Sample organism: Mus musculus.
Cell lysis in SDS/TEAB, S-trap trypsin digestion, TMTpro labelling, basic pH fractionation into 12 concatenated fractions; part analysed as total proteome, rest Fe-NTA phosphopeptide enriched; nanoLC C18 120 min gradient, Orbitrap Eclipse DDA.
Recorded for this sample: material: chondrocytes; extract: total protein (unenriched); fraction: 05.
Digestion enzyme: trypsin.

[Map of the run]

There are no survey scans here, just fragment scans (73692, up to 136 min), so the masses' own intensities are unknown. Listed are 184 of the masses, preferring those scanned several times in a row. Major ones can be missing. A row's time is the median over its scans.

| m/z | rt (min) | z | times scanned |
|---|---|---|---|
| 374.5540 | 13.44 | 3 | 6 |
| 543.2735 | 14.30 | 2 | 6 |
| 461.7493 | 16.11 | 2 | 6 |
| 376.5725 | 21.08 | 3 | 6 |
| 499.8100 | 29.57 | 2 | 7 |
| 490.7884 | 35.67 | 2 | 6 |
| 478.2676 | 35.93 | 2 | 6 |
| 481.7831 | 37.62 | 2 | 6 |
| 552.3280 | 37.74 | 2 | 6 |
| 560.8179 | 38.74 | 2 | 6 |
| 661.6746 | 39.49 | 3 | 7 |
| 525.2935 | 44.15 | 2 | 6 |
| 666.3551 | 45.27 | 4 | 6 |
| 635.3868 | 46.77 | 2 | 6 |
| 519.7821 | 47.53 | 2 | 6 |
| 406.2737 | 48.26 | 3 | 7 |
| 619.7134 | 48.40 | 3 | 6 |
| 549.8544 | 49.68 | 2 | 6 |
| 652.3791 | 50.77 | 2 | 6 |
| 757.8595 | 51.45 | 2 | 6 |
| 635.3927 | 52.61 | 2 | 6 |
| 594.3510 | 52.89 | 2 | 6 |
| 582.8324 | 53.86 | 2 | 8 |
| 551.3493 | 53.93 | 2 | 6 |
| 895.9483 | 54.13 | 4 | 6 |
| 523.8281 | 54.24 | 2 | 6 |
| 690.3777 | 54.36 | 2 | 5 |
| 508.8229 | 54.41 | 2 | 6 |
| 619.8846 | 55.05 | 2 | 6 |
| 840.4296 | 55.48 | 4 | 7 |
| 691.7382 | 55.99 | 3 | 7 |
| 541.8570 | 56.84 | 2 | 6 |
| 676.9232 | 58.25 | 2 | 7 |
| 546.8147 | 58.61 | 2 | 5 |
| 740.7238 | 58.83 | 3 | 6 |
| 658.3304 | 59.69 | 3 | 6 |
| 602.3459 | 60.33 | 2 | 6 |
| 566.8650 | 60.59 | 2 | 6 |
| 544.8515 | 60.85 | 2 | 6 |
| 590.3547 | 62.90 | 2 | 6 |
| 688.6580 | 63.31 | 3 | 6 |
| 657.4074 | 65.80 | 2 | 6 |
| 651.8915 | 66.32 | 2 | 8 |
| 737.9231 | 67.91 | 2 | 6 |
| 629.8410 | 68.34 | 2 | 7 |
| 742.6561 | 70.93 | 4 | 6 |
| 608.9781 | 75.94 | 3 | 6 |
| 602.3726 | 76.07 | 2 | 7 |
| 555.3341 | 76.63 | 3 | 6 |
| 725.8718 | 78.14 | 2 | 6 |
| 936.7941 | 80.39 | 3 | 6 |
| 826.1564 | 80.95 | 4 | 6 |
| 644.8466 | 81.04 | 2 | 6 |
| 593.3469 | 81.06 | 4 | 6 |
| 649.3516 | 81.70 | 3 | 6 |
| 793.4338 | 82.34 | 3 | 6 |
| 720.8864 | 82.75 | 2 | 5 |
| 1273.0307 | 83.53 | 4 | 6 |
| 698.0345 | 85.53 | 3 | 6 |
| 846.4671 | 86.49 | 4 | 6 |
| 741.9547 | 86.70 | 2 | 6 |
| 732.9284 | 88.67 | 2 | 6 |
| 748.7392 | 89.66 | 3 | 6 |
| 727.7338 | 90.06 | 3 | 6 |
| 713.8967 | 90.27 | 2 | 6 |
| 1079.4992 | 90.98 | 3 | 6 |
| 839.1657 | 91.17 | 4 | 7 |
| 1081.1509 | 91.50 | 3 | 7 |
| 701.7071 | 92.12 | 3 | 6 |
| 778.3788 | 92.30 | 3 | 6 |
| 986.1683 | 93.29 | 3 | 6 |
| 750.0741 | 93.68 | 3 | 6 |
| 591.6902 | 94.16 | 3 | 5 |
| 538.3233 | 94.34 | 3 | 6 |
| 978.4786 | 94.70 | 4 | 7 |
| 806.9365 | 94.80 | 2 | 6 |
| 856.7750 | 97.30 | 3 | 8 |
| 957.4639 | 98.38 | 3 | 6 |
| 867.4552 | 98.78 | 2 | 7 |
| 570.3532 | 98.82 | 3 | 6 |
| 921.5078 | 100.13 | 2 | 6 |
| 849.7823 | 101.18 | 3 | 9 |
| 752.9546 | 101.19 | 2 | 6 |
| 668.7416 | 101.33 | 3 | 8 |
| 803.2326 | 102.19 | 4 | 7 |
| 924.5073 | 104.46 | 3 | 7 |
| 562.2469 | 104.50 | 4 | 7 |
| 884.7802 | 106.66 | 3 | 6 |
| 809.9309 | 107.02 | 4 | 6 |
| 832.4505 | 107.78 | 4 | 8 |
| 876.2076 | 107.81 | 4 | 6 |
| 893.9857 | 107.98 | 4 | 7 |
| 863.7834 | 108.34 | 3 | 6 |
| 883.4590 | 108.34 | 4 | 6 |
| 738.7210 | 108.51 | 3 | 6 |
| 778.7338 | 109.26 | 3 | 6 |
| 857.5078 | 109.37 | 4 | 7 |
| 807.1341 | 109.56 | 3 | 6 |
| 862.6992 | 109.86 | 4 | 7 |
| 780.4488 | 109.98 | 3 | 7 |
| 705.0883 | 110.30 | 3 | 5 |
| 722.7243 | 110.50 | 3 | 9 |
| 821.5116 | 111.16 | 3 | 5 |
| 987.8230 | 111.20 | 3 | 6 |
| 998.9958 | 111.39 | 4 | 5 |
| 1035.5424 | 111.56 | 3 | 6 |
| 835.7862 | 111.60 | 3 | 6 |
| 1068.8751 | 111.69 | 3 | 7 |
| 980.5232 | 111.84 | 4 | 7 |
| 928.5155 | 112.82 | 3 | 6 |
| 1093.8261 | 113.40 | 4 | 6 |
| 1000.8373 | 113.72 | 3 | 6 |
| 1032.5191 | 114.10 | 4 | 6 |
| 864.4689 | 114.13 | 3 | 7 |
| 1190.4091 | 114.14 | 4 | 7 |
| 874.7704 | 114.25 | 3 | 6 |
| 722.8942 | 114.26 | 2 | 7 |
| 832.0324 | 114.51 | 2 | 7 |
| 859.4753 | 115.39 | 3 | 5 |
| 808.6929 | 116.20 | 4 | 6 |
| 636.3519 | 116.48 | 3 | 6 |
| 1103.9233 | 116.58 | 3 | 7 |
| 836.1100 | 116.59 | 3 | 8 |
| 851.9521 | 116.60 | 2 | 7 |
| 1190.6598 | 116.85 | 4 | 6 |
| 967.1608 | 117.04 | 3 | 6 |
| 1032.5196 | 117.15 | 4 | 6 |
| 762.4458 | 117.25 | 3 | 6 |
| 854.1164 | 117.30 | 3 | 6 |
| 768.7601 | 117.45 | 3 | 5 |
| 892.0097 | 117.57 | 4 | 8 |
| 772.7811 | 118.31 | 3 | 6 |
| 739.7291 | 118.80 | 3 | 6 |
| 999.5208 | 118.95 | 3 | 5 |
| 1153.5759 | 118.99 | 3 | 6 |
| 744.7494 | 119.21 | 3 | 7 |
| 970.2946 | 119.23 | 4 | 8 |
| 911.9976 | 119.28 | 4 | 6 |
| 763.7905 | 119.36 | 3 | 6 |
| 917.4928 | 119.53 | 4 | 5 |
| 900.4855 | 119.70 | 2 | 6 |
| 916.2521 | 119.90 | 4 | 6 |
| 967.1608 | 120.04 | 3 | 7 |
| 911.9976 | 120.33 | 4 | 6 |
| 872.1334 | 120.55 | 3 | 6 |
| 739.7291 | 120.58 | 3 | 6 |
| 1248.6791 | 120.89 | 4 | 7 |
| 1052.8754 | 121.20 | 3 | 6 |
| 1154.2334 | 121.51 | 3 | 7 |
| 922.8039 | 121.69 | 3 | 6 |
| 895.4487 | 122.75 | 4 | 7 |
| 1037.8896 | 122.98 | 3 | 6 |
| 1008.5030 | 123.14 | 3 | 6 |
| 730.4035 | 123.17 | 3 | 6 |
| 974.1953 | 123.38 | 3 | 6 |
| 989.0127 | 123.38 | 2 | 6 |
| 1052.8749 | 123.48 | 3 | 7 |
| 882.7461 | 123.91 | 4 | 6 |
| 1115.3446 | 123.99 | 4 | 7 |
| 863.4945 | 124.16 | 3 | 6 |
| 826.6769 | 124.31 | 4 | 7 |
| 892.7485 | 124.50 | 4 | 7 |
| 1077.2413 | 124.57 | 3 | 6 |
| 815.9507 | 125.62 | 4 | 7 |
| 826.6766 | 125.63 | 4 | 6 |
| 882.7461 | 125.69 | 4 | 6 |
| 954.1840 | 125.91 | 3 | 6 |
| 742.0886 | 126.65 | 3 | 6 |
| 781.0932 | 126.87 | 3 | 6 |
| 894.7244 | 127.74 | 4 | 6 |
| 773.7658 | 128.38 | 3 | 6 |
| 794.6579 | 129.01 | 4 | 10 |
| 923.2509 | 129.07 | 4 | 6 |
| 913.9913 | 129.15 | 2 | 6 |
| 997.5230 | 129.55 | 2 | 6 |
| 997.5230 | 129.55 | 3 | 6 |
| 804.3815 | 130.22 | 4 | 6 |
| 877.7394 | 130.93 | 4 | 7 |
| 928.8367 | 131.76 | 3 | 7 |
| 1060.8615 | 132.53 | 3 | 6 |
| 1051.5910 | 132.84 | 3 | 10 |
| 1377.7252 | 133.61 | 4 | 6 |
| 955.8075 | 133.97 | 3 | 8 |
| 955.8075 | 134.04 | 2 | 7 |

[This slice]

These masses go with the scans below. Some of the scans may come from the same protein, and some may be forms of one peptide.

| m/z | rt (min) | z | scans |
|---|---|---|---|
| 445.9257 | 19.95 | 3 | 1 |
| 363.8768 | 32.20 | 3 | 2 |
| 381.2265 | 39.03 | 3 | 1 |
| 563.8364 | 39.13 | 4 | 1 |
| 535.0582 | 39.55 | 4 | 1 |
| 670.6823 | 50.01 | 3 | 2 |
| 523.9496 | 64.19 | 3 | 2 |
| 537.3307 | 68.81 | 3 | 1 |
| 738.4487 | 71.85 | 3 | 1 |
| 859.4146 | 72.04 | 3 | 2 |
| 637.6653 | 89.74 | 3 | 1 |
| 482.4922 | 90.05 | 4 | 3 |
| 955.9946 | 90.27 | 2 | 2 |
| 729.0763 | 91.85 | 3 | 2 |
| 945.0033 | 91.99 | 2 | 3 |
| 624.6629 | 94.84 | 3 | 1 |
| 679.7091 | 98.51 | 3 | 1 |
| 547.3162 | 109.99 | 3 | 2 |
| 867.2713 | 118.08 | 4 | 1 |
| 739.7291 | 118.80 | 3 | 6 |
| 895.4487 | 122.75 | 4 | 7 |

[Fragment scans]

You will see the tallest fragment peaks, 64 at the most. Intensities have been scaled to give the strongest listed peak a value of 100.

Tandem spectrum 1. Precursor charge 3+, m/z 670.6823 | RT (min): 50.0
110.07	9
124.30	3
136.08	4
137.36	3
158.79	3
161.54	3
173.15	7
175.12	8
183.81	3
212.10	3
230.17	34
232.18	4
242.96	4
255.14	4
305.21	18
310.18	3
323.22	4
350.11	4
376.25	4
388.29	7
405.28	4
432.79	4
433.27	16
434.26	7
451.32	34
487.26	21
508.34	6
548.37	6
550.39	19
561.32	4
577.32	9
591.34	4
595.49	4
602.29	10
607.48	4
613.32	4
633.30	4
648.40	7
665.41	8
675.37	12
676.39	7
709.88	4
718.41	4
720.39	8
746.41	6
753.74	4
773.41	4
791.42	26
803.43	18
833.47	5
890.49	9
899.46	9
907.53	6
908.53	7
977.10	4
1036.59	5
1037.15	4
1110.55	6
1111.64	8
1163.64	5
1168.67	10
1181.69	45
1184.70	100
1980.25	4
Best candidate: [TMTpro]-QAGGGAGPPNPSLN[Deamidated]GSAPR
Probability: 99%
Protein: SHC-transforming protein 1 (Shc1, P98083)
Peak labels: 175.12 y1; 487.26 y5; 602.29 y6; 899.46 y9; 1110.55 y11; 433.27 b1; 675.37 b5; 746.41 b6; 803.43 b7; 255.14 y2-17; 405.28 a1; 718.41 a6; 305.21 whole tag

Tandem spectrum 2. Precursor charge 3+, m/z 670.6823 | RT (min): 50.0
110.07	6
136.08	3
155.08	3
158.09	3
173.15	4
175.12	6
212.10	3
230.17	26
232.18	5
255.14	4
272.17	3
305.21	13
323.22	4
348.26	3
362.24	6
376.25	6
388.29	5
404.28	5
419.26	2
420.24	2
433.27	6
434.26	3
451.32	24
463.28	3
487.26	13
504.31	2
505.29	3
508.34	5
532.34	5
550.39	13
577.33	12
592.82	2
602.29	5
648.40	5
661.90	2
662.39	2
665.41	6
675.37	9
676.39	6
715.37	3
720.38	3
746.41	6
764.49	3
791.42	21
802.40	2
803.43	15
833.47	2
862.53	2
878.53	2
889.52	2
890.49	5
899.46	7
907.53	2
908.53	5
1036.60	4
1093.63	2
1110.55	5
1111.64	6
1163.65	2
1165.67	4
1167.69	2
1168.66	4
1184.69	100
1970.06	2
The same precursor as scan 1 and at about the same time. Recurring here: that scan's b5, b6, b7, y1, y5, y6, y9 and y11.
Best candidate: [TMTpro]-QAGGGAGPPNPSLN[Deamidated]GSAPR
Probability: 99%
Protein: SHC-transforming protein 1 (Shc1, P98083)
Peak labels: 175.12 y1; 272.17 y2; 487.26 y5; 602.29 y6; 715.37 y7; 802.40 y8; 899.46 y9; 1110.55 y11; 433.27 b1; 504.31 b2; 675.37 b5; 746.41 b6; 803.43 b7; 158.09 y1-17; 255.14 y2-17; 305.21 whole tag

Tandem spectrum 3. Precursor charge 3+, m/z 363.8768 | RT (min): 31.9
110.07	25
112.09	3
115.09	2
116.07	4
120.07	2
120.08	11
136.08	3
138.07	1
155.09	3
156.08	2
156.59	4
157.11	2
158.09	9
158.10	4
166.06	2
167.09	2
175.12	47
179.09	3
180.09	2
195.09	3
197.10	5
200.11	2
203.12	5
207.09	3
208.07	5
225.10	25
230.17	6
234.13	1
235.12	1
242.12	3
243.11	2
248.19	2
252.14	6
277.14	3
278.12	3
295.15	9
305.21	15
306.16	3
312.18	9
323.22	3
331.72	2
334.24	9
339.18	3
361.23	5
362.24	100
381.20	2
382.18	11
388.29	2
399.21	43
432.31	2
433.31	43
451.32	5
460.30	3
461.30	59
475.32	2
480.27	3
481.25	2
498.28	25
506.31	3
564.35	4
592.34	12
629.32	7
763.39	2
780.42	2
Best candidate: [TMTpro]-GVMVSHR
Probability: 99%
Protein: Alpha-enolase (Eno1, P17182) (or a close relative)
Peak labels: 175.12 y1; 312.18 y2; 156.59 y2^2; 399.21 y3; 200.11 y3^2; 498.28 y4; 629.32 y5; 362.24 b1; 461.30 b2; 592.34 b3; 157.11 y1-18; 158.09 y1-17; 295.15 y2-17; 381.20 y3-18; 382.18 y3-17; 480.27 y4-18; 481.25 y4-17; 306.16 y5-18^2; 334.24 a1; 433.31 a2; 564.35 a3; 197.10 internal-SH-28; 207.09 internal-SH-18; 225.10 internal-SH; 110.07 H immonium; 112.09 R-17 immonium; 305.21 whole tag

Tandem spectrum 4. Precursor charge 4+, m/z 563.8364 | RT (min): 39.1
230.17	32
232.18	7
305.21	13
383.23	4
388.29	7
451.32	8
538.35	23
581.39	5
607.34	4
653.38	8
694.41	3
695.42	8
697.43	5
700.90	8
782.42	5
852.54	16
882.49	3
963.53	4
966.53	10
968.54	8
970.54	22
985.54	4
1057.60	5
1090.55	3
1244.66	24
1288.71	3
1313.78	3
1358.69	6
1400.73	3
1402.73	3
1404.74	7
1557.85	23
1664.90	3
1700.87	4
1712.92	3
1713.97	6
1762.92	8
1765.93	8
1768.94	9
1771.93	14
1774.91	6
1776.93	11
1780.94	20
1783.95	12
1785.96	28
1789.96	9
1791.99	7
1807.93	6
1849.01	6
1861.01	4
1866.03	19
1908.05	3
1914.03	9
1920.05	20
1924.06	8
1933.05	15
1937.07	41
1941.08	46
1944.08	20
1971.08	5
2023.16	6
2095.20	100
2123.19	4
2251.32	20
Best candidate: [TMTpro]-K[TMTpro]DGEK[TMTpro]EDSK[TMTpro]
Probability: 90%
Protein: Translocation protein SEC62 (Sec62, Q8BU14)
Peak labels: 451.32 y1; 538.35 y2; 653.38 y3; 782.42 y4; 700.90 y7^2; 852.54 b2; 305.21 whole tag

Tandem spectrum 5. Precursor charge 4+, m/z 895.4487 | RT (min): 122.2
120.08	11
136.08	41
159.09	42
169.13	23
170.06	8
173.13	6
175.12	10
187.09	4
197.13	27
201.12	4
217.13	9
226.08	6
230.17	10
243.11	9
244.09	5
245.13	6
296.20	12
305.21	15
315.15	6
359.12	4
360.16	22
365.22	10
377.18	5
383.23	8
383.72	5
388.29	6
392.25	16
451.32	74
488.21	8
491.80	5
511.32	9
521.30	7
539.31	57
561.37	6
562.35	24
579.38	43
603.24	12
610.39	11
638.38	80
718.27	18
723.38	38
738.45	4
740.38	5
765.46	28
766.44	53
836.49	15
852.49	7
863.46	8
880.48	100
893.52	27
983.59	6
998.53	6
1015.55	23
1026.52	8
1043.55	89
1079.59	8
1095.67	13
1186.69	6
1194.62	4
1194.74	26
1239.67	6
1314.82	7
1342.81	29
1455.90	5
Best candidate: [TMTpro]-SFVQNYPVVSIEDPFDQDDWGAWQK[TMTpro]
Probability: 99%
Protein: Alpha-enolase (Eno1, P17182)
Peak labels: 451.32 y1; 579.38 y2; 765.46 y3; 383.23 y3^2; 836.49 y4; 893.52 y5; 1079.59 y6; 1194.62 y7; 392.25 b1; 539.31 b2; 638.38 b3; 766.44 b4; 880.48 b5; 1043.55 b6; 1239.67 b8; 561.37 y2-18; 562.35 y2-17; 521.30 b2-18; 863.46 b5-17; 1026.52 b6-17; 511.32 a2; 610.39 a3; 738.45 a4; 852.49 a5; 1015.55 a6; 169.13 internal-PV-28; 173.13 internal-SI-28; 197.13 internal-PV; 201.12 internal-SI; 217.13 internal-PF-28; 243.11 internal-QN; 244.09 internal-DQ; 245.13 internal-PF; 296.20 internal-PVV; 315.15 internal-WQ; 359.12 internal-DQD; 360.16 internal-DPF; 488.21 internal-PFDQ; 603.24 internal-PFDQD; 718.27 internal-PFDQDD; 120.08 F immonium; 136.08 Y immonium; 159.09 W immonium; 305.21 whole tag

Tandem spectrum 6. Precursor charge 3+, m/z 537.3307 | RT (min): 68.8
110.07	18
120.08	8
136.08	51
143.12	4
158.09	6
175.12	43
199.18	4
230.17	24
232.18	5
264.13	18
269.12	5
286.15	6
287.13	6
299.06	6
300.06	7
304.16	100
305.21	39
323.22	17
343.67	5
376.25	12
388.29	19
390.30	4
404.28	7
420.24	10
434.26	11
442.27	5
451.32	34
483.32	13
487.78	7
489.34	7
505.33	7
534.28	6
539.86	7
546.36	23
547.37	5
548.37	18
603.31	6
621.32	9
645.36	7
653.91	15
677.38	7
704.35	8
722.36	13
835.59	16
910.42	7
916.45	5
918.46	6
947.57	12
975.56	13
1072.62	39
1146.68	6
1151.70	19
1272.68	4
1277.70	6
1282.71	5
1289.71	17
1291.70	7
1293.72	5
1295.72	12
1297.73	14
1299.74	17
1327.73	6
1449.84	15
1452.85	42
Best candidate: [TMTpro]-VK[TMTpro]EIIDER
Probability: 98%
Protein: DNA (cytosine-5)-methyltransferase 3A (Dnmt3a, O88508)
Peak labels: 175.12 y1; 304.16 y2; 645.36 y5; 404.28 b1; 483.32 b3^2; 539.86 b4^2; 653.91 b6^2; 158.09 y1-17; 286.15 y2-18; 287.13 y2-17; 305.21 whole tag

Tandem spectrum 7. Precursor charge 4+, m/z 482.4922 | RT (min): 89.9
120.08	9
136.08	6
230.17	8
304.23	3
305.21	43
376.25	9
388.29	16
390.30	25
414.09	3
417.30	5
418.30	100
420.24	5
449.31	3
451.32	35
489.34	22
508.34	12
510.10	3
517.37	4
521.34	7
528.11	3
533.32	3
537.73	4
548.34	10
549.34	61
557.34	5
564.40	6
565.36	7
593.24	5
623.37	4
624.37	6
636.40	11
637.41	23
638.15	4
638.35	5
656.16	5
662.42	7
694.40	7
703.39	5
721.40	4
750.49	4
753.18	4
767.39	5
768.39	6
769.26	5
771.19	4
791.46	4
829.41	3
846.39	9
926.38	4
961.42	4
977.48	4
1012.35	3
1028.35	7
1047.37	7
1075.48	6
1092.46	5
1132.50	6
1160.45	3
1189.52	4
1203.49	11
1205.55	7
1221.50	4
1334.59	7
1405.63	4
Best candidate: [TMTpro]-LMIEMDGTENK[TMTpro] and a calcium ion in place of two protons (+37.947 Da), position not fixed by the fragments
Probability: 90%
Protein: Alpha-enolase (Eno1, P17182)
Peak labels: 451.32 y1; 565.36 y2; 694.40 y3; 418.30 b1; 549.34 b2; 662.42 b3; 791.46 b4; 1075.48 b6; 1132.50 b7; 548.34 y2-17; 390.30 a1; 521.34 a2; 305.21 whole tag

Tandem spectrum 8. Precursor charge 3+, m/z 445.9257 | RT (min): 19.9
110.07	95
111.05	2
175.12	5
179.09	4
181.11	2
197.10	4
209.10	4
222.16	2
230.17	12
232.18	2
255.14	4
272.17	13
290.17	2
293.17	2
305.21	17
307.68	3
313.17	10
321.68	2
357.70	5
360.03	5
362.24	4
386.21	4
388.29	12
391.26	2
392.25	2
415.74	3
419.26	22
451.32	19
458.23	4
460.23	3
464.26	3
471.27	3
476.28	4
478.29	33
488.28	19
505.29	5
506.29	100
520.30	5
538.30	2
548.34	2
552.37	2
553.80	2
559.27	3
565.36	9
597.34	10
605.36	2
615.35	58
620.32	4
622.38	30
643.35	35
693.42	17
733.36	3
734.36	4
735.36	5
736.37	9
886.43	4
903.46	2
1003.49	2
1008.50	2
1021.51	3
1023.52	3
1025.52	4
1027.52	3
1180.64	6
Best candidate: [TMTpro]-GGSHAGNK[TMTpro]
Probability: 99%
Protein: Alpha-enolase (Eno1, P17182) (or a close relative)
Peak labels: 451.32 y1; 565.36 y2; 622.38 y3; 693.42 y4; 415.74 y5^2; 362.24 b1; 419.26 b2; 506.29 b3; 643.35 b4; 357.70 b5^2; 386.21 b6^2; 548.34 y2-17; 605.36 y3-17; 488.28 b3-18; 313.17 b4-18^2; 391.26 a2; 478.29 a3; 615.35 a4; 181.11 internal-HA-28; 209.10 internal-HA; 110.07 H immonium; 305.21 whole tag

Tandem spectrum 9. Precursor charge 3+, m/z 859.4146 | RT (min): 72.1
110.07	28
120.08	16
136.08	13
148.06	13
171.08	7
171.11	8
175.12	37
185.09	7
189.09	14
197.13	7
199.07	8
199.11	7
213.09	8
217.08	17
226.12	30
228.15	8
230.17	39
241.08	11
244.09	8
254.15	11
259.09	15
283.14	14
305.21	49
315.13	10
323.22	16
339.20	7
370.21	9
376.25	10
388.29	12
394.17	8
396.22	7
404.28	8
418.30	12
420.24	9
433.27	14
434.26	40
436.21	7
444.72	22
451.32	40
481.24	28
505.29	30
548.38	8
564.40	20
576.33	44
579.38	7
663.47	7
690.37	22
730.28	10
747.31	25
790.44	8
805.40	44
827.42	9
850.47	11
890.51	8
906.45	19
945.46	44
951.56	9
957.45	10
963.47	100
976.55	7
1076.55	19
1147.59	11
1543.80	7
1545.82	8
Best candidate: [TMTpro]-EAANDTGLASAQDAPTGPQLSEE
Probability: 99%
Protein: Ankyrin repeat and MYND domain-containing protein 2 (Ankmy2, Q3TPE9)
Peak labels: 148.06 y1; 957.45 y9; 434.26 b1; 505.29 b2; 576.33 b3; 690.37 b4; 805.40 b5; 906.45 b6; 963.47 b7; 1076.55 b8; 1147.59 b9; 259.09 y2-18; 945.46 b7-18; 283.14 internal-GPQ; 315.13 internal-AQD; 339.20 internal-PQL; 396.22 internal-GPQL; 481.24 internal-PTGPQ; 305.21 whole tag

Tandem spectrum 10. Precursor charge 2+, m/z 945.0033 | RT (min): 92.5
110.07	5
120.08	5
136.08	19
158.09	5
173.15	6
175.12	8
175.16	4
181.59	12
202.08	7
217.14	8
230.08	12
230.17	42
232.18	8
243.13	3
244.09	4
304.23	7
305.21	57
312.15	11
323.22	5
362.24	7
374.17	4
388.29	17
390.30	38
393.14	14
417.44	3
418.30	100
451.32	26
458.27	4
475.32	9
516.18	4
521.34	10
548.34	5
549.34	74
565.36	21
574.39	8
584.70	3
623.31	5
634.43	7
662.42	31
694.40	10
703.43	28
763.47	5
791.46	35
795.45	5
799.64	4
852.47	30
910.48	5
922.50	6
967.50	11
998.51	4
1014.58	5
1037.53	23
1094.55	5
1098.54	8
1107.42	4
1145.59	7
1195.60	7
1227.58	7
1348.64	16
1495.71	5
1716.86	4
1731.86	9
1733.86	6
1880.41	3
Relative to scan 7, this peptide measures about 37.95 Da lighter. Recurring here: scan 7's b1, b2, b3, b4, y1, y2 and y3. Shifted by that mass: scan 7's b6 to 1037.53, b7 to 1094.55.
Best candidate: [TMTpro]-LMIEMDGTENK[TMTpro]
Probability: 99%
Protein: Alpha-enolase (Eno1, P17182)
Peak labels: 451.32 y1; 565.36 y2; 694.40 y3; 795.45 y4; 852.47 y5; 967.50 y6; 1098.54 y7; 1227.58 y8; 418.30 b1; 549.34 b2; 662.42 b3; 791.46 b4; 922.50 b5; 1037.53 b6; 1094.55 b7; 1195.60 b8; 548.34 y2-17; 390.30 a1; 521.34 a2; 634.43 a3; 763.47 a4; 243.13 internal-IE; 244.09 internal-EN; 374.17 internal-MIE; 305.21 whole tag

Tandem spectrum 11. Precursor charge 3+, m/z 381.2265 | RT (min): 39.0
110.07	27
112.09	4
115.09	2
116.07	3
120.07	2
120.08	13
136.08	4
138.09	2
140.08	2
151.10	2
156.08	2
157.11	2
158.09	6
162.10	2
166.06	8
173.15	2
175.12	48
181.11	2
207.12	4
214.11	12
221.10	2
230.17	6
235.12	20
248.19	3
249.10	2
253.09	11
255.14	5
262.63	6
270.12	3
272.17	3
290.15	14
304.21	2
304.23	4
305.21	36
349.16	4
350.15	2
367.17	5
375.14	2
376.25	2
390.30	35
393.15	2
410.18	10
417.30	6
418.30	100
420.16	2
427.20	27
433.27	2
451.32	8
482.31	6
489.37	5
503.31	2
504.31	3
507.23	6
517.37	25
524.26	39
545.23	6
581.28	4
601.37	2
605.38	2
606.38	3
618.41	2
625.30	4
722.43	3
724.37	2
Best candidate: [TMTpro]-LVTPHDR
Probability: 99%
Protein: SHC-transforming protein 1 (Shc1, P98083)
Peak labels: 175.12 y1; 290.15 y2; 427.20 y3; 214.11 y3^2; 524.26 y4; 262.63 y4^2; 625.30 y5; 724.37 y6; 418.30 b1; 517.37 b2; 618.41 b3; 157.11 y1-18; 158.09 y1-17; 410.18 y3-17; 507.23 y4-17; 390.30 a1; 489.37 a2; 207.12 internal-PH-28; 235.12 internal-PH; 253.09 internal-HD; 350.15 internal-PHD; 110.07 H immonium; 112.09 R-17 immonium; 305.21 whole tag

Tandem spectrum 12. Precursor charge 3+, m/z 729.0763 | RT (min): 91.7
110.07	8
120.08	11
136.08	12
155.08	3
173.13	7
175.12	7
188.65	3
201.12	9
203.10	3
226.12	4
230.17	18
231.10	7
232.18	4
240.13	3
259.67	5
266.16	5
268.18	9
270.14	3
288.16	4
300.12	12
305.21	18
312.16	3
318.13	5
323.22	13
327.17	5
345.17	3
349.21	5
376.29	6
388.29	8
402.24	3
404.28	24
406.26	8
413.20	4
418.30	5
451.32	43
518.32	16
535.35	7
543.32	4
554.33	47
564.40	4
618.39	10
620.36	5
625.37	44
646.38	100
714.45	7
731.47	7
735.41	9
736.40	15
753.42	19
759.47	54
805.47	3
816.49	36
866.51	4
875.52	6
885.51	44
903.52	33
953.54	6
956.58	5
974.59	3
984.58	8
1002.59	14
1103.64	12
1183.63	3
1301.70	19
Best candidate: [TMTpro]-VNQIGSVTESLQACK[TMTpro]
Probability: 50%
Other candidates: [TMTpro]-VNQIGSVTESIQACK[TMTpro], probability 50%
Protein: Alpha-enolase (Eno1, P17182) (or a close relative)
Peak labels (best match): 451.32 y1; 554.33 y2; 625.37 y3; 753.42 y4; 866.51 y5; 953.54 y6; 1183.63 y8; 404.28 b1; 518.32 b2; 646.38 b3; 759.47 b4; 816.49 b5; 903.52 b6; 1002.59 b7; 1103.64 b8; 735.41 y4-18; 736.40 y4-17; 885.51 b6-18; 984.58 b7-18; 1301.70 b10-18; 376.29 a1; 618.39 a3; 731.47 a4; 875.52 a6; 974.59 a7; 173.13 internal-VT-28; 201.12 internal-VT; 203.10 internal-TE-28; 231.10 internal-TE; 270.14 internal-SVT-18; 288.16 internal-SVT; 300.12 internal-TES-18; 318.13 internal-TES; 345.17 internal-GSVT; 305.21 whole tag

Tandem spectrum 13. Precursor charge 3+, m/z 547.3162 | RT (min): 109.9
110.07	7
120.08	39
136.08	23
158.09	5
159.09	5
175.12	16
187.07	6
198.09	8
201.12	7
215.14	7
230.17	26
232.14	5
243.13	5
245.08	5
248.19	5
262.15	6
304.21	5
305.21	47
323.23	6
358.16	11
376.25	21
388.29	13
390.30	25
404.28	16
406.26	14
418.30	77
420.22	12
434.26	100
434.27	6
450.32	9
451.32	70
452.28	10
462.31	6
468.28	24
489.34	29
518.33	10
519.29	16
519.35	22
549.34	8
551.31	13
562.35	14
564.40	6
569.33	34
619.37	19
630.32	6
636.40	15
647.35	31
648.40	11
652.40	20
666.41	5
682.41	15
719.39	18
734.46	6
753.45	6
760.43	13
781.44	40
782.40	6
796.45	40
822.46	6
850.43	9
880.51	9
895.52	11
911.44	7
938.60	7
Best candidate: [TMTpro]-AIYEVLQVASSR
Probability: 99%
Protein: DNA (cytosine-5)-methyltransferase 3A (Dnmt3a, O88508)
Peak labels: 175.12 y1; 262.15 y2; 420.22 y4; 519.29 y5; 647.35 y6; 760.43 y7; 376.25 b1; 489.34 b2; 652.40 b3; 781.44 b4; 880.51 b5; 158.09 y1-17; 630.32 y6-17; 753.45 a4; 136.08 Y immonium; 305.21 whole tag

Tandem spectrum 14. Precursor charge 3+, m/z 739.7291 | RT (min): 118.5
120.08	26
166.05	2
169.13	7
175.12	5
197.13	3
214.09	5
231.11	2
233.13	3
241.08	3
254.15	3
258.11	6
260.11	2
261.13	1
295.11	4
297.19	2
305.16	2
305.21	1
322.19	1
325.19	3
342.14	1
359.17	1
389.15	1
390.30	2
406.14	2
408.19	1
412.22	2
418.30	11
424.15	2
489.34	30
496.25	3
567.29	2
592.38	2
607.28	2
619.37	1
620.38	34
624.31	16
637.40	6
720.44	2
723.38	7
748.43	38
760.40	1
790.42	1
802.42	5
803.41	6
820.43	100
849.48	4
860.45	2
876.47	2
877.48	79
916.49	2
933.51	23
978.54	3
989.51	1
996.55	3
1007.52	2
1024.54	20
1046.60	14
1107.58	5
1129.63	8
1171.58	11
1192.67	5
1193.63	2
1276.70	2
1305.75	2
Best candidate: [TMTpro]-LAMQEFM[Oxidation]ILPVGASSFR
Probability: 99%
Protein: Alpha-enolase (Eno1, P17182)
Peak labels: 175.12 y1; 322.19 y2; 496.25 y4; 567.29 y5; 624.31 y6; 723.38 y7; 820.43 y8; 933.51 y9; 1046.60 y10; 1193.63 y11; 418.30 b1; 489.34 b2; 620.38 b3; 748.43 b4; 877.48 b5; 1024.54 b6; 1171.58 b7; 305.16 y2-17; 607.28 y6-17; 802.42 y8-18; 803.41 y8-17; 916.49 y9-17; 1129.63 y11-64; 1276.70 y12-64; 860.45 b5-17; 1007.52 b6-17; 1107.58 b7-64; 390.30 a1; 592.38 a3; 720.44 a4; 849.48 a5; 996.55 a6; 169.13 internal-PV-28; 197.13 internal-PV; 233.13 internal-M[Oxidation]I-28; 254.15 internal-PVG; 258.11 internal-QE; 260.11 internal-MQ; 261.13 internal-M[Oxidation]I; 295.11 internal-FM[Oxidation]; 325.19 internal-PVGA; 389.15 internal-MQE; 406.14 internal-EFM[Oxidation]-18; 408.19 internal-FM[Oxidation]I; 412.22 internal-PVGAS; 424.15 internal-EFM[Oxidation]; 120.08 F immonium; 305.21 whole tag

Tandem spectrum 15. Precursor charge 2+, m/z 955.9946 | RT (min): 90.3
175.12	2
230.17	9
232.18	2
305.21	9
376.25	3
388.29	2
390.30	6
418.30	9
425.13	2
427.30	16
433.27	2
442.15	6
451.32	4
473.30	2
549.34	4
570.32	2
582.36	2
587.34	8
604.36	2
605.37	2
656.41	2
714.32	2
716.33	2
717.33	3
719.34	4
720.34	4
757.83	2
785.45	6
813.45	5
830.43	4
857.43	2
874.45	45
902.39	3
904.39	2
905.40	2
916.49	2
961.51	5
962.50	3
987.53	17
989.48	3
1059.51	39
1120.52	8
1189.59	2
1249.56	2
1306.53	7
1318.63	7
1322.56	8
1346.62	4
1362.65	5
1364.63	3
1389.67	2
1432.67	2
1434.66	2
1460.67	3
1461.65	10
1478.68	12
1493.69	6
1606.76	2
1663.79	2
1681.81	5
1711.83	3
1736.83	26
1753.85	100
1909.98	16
Against scan 10, this peptide measures about 21.98 Da heavier. Recurring here: scan 10's b1, b2 and y1. Moved by the same mass: scan 10's y5 to 874.45, y6 to 989.48, y7 to 1120.52, y8 to 1249.56.
Best candidate: [TMTpro]-LMIEMDGTENK[TMTpro] + a sodium ion in place of a proton (+21.982 Da) (site open)
Probability: 90%
Protein: Alpha-enolase (Eno1, P17182)
Peak labels: 451.32 y1; 874.45 y5; 989.48 y6; 1120.52 y7; 1249.56 y8; 1362.65 y9; 1493.69 y10; 418.30 b1; 549.34 b2; 1346.62 b9; 1460.67 b10; 857.43 y5-17; 390.30 a1; 1318.63 a9; 1432.67 a10; 425.13 internal-DGTE[Cation:Na]; 305.21 whole tag

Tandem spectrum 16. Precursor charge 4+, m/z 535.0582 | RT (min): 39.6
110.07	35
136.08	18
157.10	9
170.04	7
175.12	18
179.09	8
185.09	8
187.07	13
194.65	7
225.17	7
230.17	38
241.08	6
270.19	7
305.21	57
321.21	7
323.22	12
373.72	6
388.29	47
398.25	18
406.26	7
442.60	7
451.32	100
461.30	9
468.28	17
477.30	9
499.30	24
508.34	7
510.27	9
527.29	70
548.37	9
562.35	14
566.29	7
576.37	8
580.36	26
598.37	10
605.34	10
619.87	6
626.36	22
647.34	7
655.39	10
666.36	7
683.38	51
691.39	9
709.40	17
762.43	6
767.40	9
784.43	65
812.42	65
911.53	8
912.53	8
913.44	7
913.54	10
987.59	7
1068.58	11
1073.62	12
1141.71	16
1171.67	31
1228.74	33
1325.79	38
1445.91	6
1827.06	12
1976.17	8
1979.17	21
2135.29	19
Best candidate: RIQEVGEPSK[TMTpro]EEK[TMTpro]
Probability: 99%
Protein: Translocation protein SEC62 (Sec62, Q8BU14)
Peak labels: 451.32 y1; 580.36 y2; 709.40 y3; 1141.71 y4; 1228.74 y5; 1325.79 y6; 442.60 y6^3; 270.19 b2; 398.25 b3; 527.29 b4; 626.36 b5; 683.38 b6; 812.42 b7; 562.35 y2-18; 691.39 y3-18; 510.27 b4-17; 666.36 b6-17; 499.30 a4; 598.37 a5; 655.39 a6; 784.43 a7; 157.10 internal-VG; 185.09 internal-PS; 187.07 internal-GE; 305.21 whole tag

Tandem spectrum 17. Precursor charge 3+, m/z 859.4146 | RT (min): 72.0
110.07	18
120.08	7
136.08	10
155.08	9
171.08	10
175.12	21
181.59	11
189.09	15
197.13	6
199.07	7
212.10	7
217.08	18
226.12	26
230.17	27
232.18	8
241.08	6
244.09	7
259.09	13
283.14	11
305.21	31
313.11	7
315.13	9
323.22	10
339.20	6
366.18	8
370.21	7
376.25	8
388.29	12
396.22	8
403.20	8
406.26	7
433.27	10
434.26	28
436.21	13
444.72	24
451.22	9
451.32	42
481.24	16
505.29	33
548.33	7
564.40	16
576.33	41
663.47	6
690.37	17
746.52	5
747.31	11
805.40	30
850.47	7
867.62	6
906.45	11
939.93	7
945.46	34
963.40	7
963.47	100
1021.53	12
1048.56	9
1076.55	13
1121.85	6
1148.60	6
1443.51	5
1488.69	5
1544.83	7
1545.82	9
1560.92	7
The same precursor as scan 9 and at about the same time. Recurring here: scan 9's b1, b2, b3, b4, b5, b6, b7 and b8.
Best candidate: [TMTpro]-EAANDTGLASAQDAPTGPQLSEE
Probability: 90%
Protein: Ankyrin repeat and MYND domain-containing protein 2 (Ankmy2, Q3TPE9)
Peak labels: 434.26 b1; 505.29 b2; 576.33 b3; 690.37 b4; 805.40 b5; 906.45 b6; 963.47 b7; 1076.55 b8; 259.09 y2-18; 945.46 b7-18; 406.26 a1; 548.33 a3; 1048.56 a8; 283.14 internal-GPQ; 315.13 internal-AQD; 339.20 internal-PQL; 396.22 internal-GPQL; 481.24 internal-PTGPQ; 305.21 whole tag

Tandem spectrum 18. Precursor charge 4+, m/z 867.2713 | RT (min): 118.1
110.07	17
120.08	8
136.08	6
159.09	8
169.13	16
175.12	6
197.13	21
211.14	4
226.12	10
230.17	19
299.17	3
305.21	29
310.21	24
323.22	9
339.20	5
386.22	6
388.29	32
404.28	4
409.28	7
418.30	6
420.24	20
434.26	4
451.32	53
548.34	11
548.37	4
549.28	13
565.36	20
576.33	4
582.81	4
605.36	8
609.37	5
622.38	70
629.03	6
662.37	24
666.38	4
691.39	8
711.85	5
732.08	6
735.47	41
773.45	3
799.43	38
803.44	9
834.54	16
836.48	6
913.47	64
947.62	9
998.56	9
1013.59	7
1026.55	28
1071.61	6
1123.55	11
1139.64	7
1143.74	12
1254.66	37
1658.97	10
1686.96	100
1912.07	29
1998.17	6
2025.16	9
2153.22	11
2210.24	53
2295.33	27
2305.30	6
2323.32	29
Best candidate: [TMTpro]-N[Deamidated]ELHNLLDK[TMTpro]PQLQGIPVLVLGNK[TMTpro]
Probability: 99%
Protein: ADP-ribosylation factor-like protein 8A (Arl8a, Q8VEH3) (or a close relative)
Peak labels: 451.32 y1; 565.36 y2; 622.38 y3; 735.47 y4; 834.54 y5; 947.62 y6; 1143.74 y8; 420.24 b1; 549.28 b2; 662.37 b3; 799.43 b4; 913.47 b5; 1026.55 b6; 1139.64 b7; 1254.66 b8; 1686.96 b9; 1912.07 b11; 2025.16 b12; 2153.22 b13; 2210.24 b14; 2323.32 b15; 548.34 y2-17; 605.36 y3-17; 2305.30 b15-18; 998.56 a6; 1658.97 a9; 2295.33 a15; 169.13 internal-PV-28; 197.13 internal-PV; 211.14 internal-IP; 226.12 internal-PQ; 299.17 internal-LQG; 310.21 internal-IPV; 339.20 internal-PQL; 409.28 internal-PVLV; 773.45 internal-DK[TMTpro]PQ; 110.07 H immonium; 305.21 whole tag

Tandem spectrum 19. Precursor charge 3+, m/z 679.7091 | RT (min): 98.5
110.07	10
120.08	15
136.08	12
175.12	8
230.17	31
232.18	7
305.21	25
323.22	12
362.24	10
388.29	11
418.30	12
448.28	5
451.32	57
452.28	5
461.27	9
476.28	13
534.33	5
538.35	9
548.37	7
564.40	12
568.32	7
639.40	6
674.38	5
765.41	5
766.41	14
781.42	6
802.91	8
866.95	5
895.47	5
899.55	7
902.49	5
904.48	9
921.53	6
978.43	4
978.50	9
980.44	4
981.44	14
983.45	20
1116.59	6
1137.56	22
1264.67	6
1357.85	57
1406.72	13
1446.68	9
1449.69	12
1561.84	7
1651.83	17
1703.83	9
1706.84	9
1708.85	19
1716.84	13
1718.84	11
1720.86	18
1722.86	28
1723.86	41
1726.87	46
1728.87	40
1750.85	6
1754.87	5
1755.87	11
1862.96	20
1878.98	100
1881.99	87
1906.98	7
Best candidate: none found

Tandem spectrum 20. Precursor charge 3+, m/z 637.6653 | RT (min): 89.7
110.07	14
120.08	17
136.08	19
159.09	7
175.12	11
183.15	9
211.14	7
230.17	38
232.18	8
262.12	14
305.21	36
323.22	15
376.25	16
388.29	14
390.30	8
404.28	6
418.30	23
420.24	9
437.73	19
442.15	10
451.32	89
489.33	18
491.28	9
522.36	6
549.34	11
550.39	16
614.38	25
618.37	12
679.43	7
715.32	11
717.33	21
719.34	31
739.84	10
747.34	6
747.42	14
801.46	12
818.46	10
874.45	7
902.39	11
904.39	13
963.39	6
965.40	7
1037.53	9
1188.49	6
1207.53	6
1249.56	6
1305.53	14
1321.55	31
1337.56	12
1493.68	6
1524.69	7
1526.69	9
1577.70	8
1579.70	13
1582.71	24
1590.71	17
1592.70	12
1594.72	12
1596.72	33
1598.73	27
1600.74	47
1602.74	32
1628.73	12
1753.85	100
Same neutral mass as scan 15, at another charge. Recurring here: that scan's b1, b2, y1, y5, y8 and y10.
Best candidate: [TMTpro]-LMIEMDGTENK[TMTpro] plus a sodium ion in place of a proton (+21.982 Da), site not determined
Probability: 90%
Protein: Alpha-enolase (Eno1, P17182)
Peak labels: 451.32 y1; 874.45 y5; 437.73 y5^2; 1249.56 y8; 1493.68 y10; 418.30 b1; 549.34 b2; 1037.53 b6; 390.30 a1; 305.21 whole tag

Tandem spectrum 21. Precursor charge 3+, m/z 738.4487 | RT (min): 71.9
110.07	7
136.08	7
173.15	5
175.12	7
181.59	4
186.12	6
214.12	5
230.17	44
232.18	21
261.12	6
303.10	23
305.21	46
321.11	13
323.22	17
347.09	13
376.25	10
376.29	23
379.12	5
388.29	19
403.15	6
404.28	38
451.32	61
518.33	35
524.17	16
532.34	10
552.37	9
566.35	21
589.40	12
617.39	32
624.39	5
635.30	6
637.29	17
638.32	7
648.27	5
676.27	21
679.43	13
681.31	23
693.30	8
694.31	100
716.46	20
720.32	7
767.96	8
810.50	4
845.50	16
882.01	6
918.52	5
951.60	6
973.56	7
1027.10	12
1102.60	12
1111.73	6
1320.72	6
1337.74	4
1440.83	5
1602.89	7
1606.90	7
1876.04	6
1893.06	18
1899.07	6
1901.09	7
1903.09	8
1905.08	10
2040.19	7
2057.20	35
Best candidate: [TMTpro]-VNVVEQEK[TMTpro]IDK[TMTpro]
Probability: 99%
Protein: Alpha-enolase (Eno1, P17182)
Peak labels: 451.32 y1; 566.35 y2; 679.43 y3; 1111.73 y4; 404.28 b1; 518.33 b2; 617.39 b3; 716.46 b4; 845.50 b5; 973.56 b6; 1102.60 b7; 767.96 b8^2; 882.01 b10^2; 376.29 a1; 589.40 a3; 305.21 whole tag

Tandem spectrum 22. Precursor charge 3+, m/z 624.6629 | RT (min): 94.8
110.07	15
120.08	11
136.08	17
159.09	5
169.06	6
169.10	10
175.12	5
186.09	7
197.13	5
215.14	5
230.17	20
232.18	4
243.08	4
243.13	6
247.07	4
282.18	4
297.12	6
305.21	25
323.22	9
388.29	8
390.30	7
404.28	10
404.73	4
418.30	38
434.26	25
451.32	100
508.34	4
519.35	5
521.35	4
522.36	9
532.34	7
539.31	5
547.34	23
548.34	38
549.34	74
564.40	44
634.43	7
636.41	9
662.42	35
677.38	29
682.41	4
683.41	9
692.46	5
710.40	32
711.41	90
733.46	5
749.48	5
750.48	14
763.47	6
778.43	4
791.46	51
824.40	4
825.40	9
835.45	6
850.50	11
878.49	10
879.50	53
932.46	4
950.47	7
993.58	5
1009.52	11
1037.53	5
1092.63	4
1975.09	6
Relative to scan 10, the neutral mass is about 17.03 Da lighter. Shared peaks include scan 10's b1, b2, b3, b4, b6 and y1. Moved by the same mass: scan 10's y2 to 548.34, y3 to 677.38, y4 to 778.43, y5 to 835.45, y6 to 950.47.
Best candidate: [TMTpro]-LMIEMDGTEN[Ammonia-loss]K[TMTpro]
Probability: 75%
Protein: Alpha-enolase (Eno1, P17182), if the peptide is right
Peak labels: 451.32 y1; 548.34 y2; 677.38 y3; 778.43 y4; 835.45 y5; 950.47 y6; 418.30 b1; 549.34 b2; 662.42 b3; 791.46 b4; 1037.53 b6; 932.46 y6-18; 390.30 a1; 521.35 a2; 634.43 a3; 763.47 a4; 215.14 internal-IE-28; 243.13 internal-IE; 247.07 internal-MD; 305.21 whole tag

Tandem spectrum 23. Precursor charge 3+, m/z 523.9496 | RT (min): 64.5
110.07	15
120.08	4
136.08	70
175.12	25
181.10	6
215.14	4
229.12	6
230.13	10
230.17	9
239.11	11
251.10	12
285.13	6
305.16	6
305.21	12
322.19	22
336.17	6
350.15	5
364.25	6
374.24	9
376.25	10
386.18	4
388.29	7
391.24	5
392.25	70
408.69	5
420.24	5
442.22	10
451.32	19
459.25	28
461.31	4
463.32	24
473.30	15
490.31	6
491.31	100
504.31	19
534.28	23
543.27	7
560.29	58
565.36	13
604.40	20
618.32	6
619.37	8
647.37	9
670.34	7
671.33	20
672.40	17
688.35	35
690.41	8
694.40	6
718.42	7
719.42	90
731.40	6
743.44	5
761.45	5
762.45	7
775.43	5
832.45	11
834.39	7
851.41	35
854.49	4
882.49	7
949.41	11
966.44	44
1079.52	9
Best candidate: [TMTpro]-SVIDYQTHFR
Probability: 99%
Protein: Transmembrane emp24 domain-containing protein 7 (Tmed7, D3YZZ5)
Peak labels: 175.12 y1; 322.19 y2; 459.25 y3; 230.13 y3^2; 560.29 y4; 688.35 y5; 851.41 y6; 966.44 y7; 1079.52 y8; 392.25 b1; 491.31 b2; 604.40 b3; 719.42 b4; 882.49 b5; 305.16 y2-17; 442.22 y3-17; 543.27 y4-17; 670.34 y5-18; 671.33 y5-17; 336.17 y5-17^2; 834.39 y6-17; 949.41 y7-17; 473.30 b2-18; 364.25 a1; 463.32 a2; 854.49 a5; 229.12 internal-ID; 239.11 internal-TH; 285.13 internal-HF; 386.18 internal-THF; 110.07 H immonium; 120.08 F immonium; 136.08 Y immonium; 305.21 whole tag

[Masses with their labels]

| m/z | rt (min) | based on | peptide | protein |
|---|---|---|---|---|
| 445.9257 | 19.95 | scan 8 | [TMTpro]-GGSHAGNK[TMTpro] | Eno1 (or a close relative) |
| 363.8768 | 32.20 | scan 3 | [TMTpro]-GVMVSHR | Eno1 (or a close relative) |
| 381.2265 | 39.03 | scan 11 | [TMTpro]-LVTPHDR | Shc1 |
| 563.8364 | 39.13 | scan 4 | [TMTpro]-K[TMTpro]DGEK[TMTpro]EDSK[TMTpro] | Sec62 |
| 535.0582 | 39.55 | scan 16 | RIQEVGEPSK[TMTpro]EEK[TMTpro] | Sec62 |
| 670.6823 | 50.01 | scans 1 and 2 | [TMTpro]-QAGGGAGPPNPSLN[Deamidated]GSAPR | Shc1 |
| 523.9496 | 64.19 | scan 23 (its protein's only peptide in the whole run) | [TMTpro]-SVIDYQTHFR | Tmed7 (rests on one peptide) |
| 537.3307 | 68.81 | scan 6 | [TMTpro]-VK[TMTpro]EIIDER | Dnmt3a |
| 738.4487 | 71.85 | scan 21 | [TMTpro]-VNVVEQEK[TMTpro]IDK[TMTpro] | Eno1 |
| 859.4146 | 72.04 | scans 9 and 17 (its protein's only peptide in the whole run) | [TMTpro]-EAANDTGLASAQDAPTGPQLSEE | Ankmy2 (rests on one peptide) |
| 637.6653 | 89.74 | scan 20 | [TMTpro]-LMIEMDGTENK[TMTpro] and a sodium ion in place of a proton (+21.982 Da), position not fixed by the fragments | Eno1 |
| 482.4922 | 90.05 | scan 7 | [TMTpro]-LMIEMDGTENK[TMTpro] plus a calcium ion in place of two protons (+37.947 Da), site not determined | Eno1 |
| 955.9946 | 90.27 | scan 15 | [TMTpro]-LMIEMDGTENK[TMTpro] with a sodium ion in place of a proton (+21.982 Da) (unlocalised) | Eno1 |
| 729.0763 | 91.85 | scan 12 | [TMTpro]-VNQIGSVTESLQACK[TMTpro] (I or L uncertain) | Eno1 (or a close relative) |
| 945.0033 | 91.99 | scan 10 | [TMTpro]-LMIEMDGTENK[TMTpro] | Eno1 |
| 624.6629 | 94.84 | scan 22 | [TMTpro]-LMIEMDGTEN[Ammonia-loss]K[TMTpro] (uncertain) | Eno1, if the peptide is right |
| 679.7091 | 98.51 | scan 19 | no label | - |
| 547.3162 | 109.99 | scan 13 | [TMTpro]-AIYEVLQVASSR | Dnmt3a |
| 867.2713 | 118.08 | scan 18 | [TMTpro]-N[Deamidated]ELHNLLDK[TMTpro]PQLQGIPVLVLGNK[TMTpro] | Arl8a (or a close relative) |
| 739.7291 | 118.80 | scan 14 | [TMTpro]-LAMQEFM[Oxidation]ILPVGASSFR | Eno1 |
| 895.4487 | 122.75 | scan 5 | [TMTpro]-SFVQNYPVVSIEDPFDQDDWGAWQK[TMTpro] | Eno1 |

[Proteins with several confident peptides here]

- Scans 1, 2 and 11: 2 peptides of SHC-transforming protein 1 (Shc1, P98083). These scans cover residues 322-328 and 434-452 of its 579 residues.
- Scans 3, 5, 7, 8, 10, 12, 14, 15, 20 and 21: 7 peptides of Alpha-enolase (Eno1, P17182). These scans cover residues 82-103, 155-179, 282-306, 344-358 and 366-372 of its 434 residues. 3 of the peptides could also come from a close relative. Scan 22 may belong here too.
- Scans 4 and 16: 2 peptides of Translocation protein SEC62 (Sec62, Q8BU14). These scans cover residues 10-22 and 143-151 of its 398 residues.
- Scans 6 and 13: 2 peptides of DNA (cytosine-5)-methyltransferase 3A (Dnmt3a, O88508). These scans cover residues 364-375 and 463-470 of its 908 residues.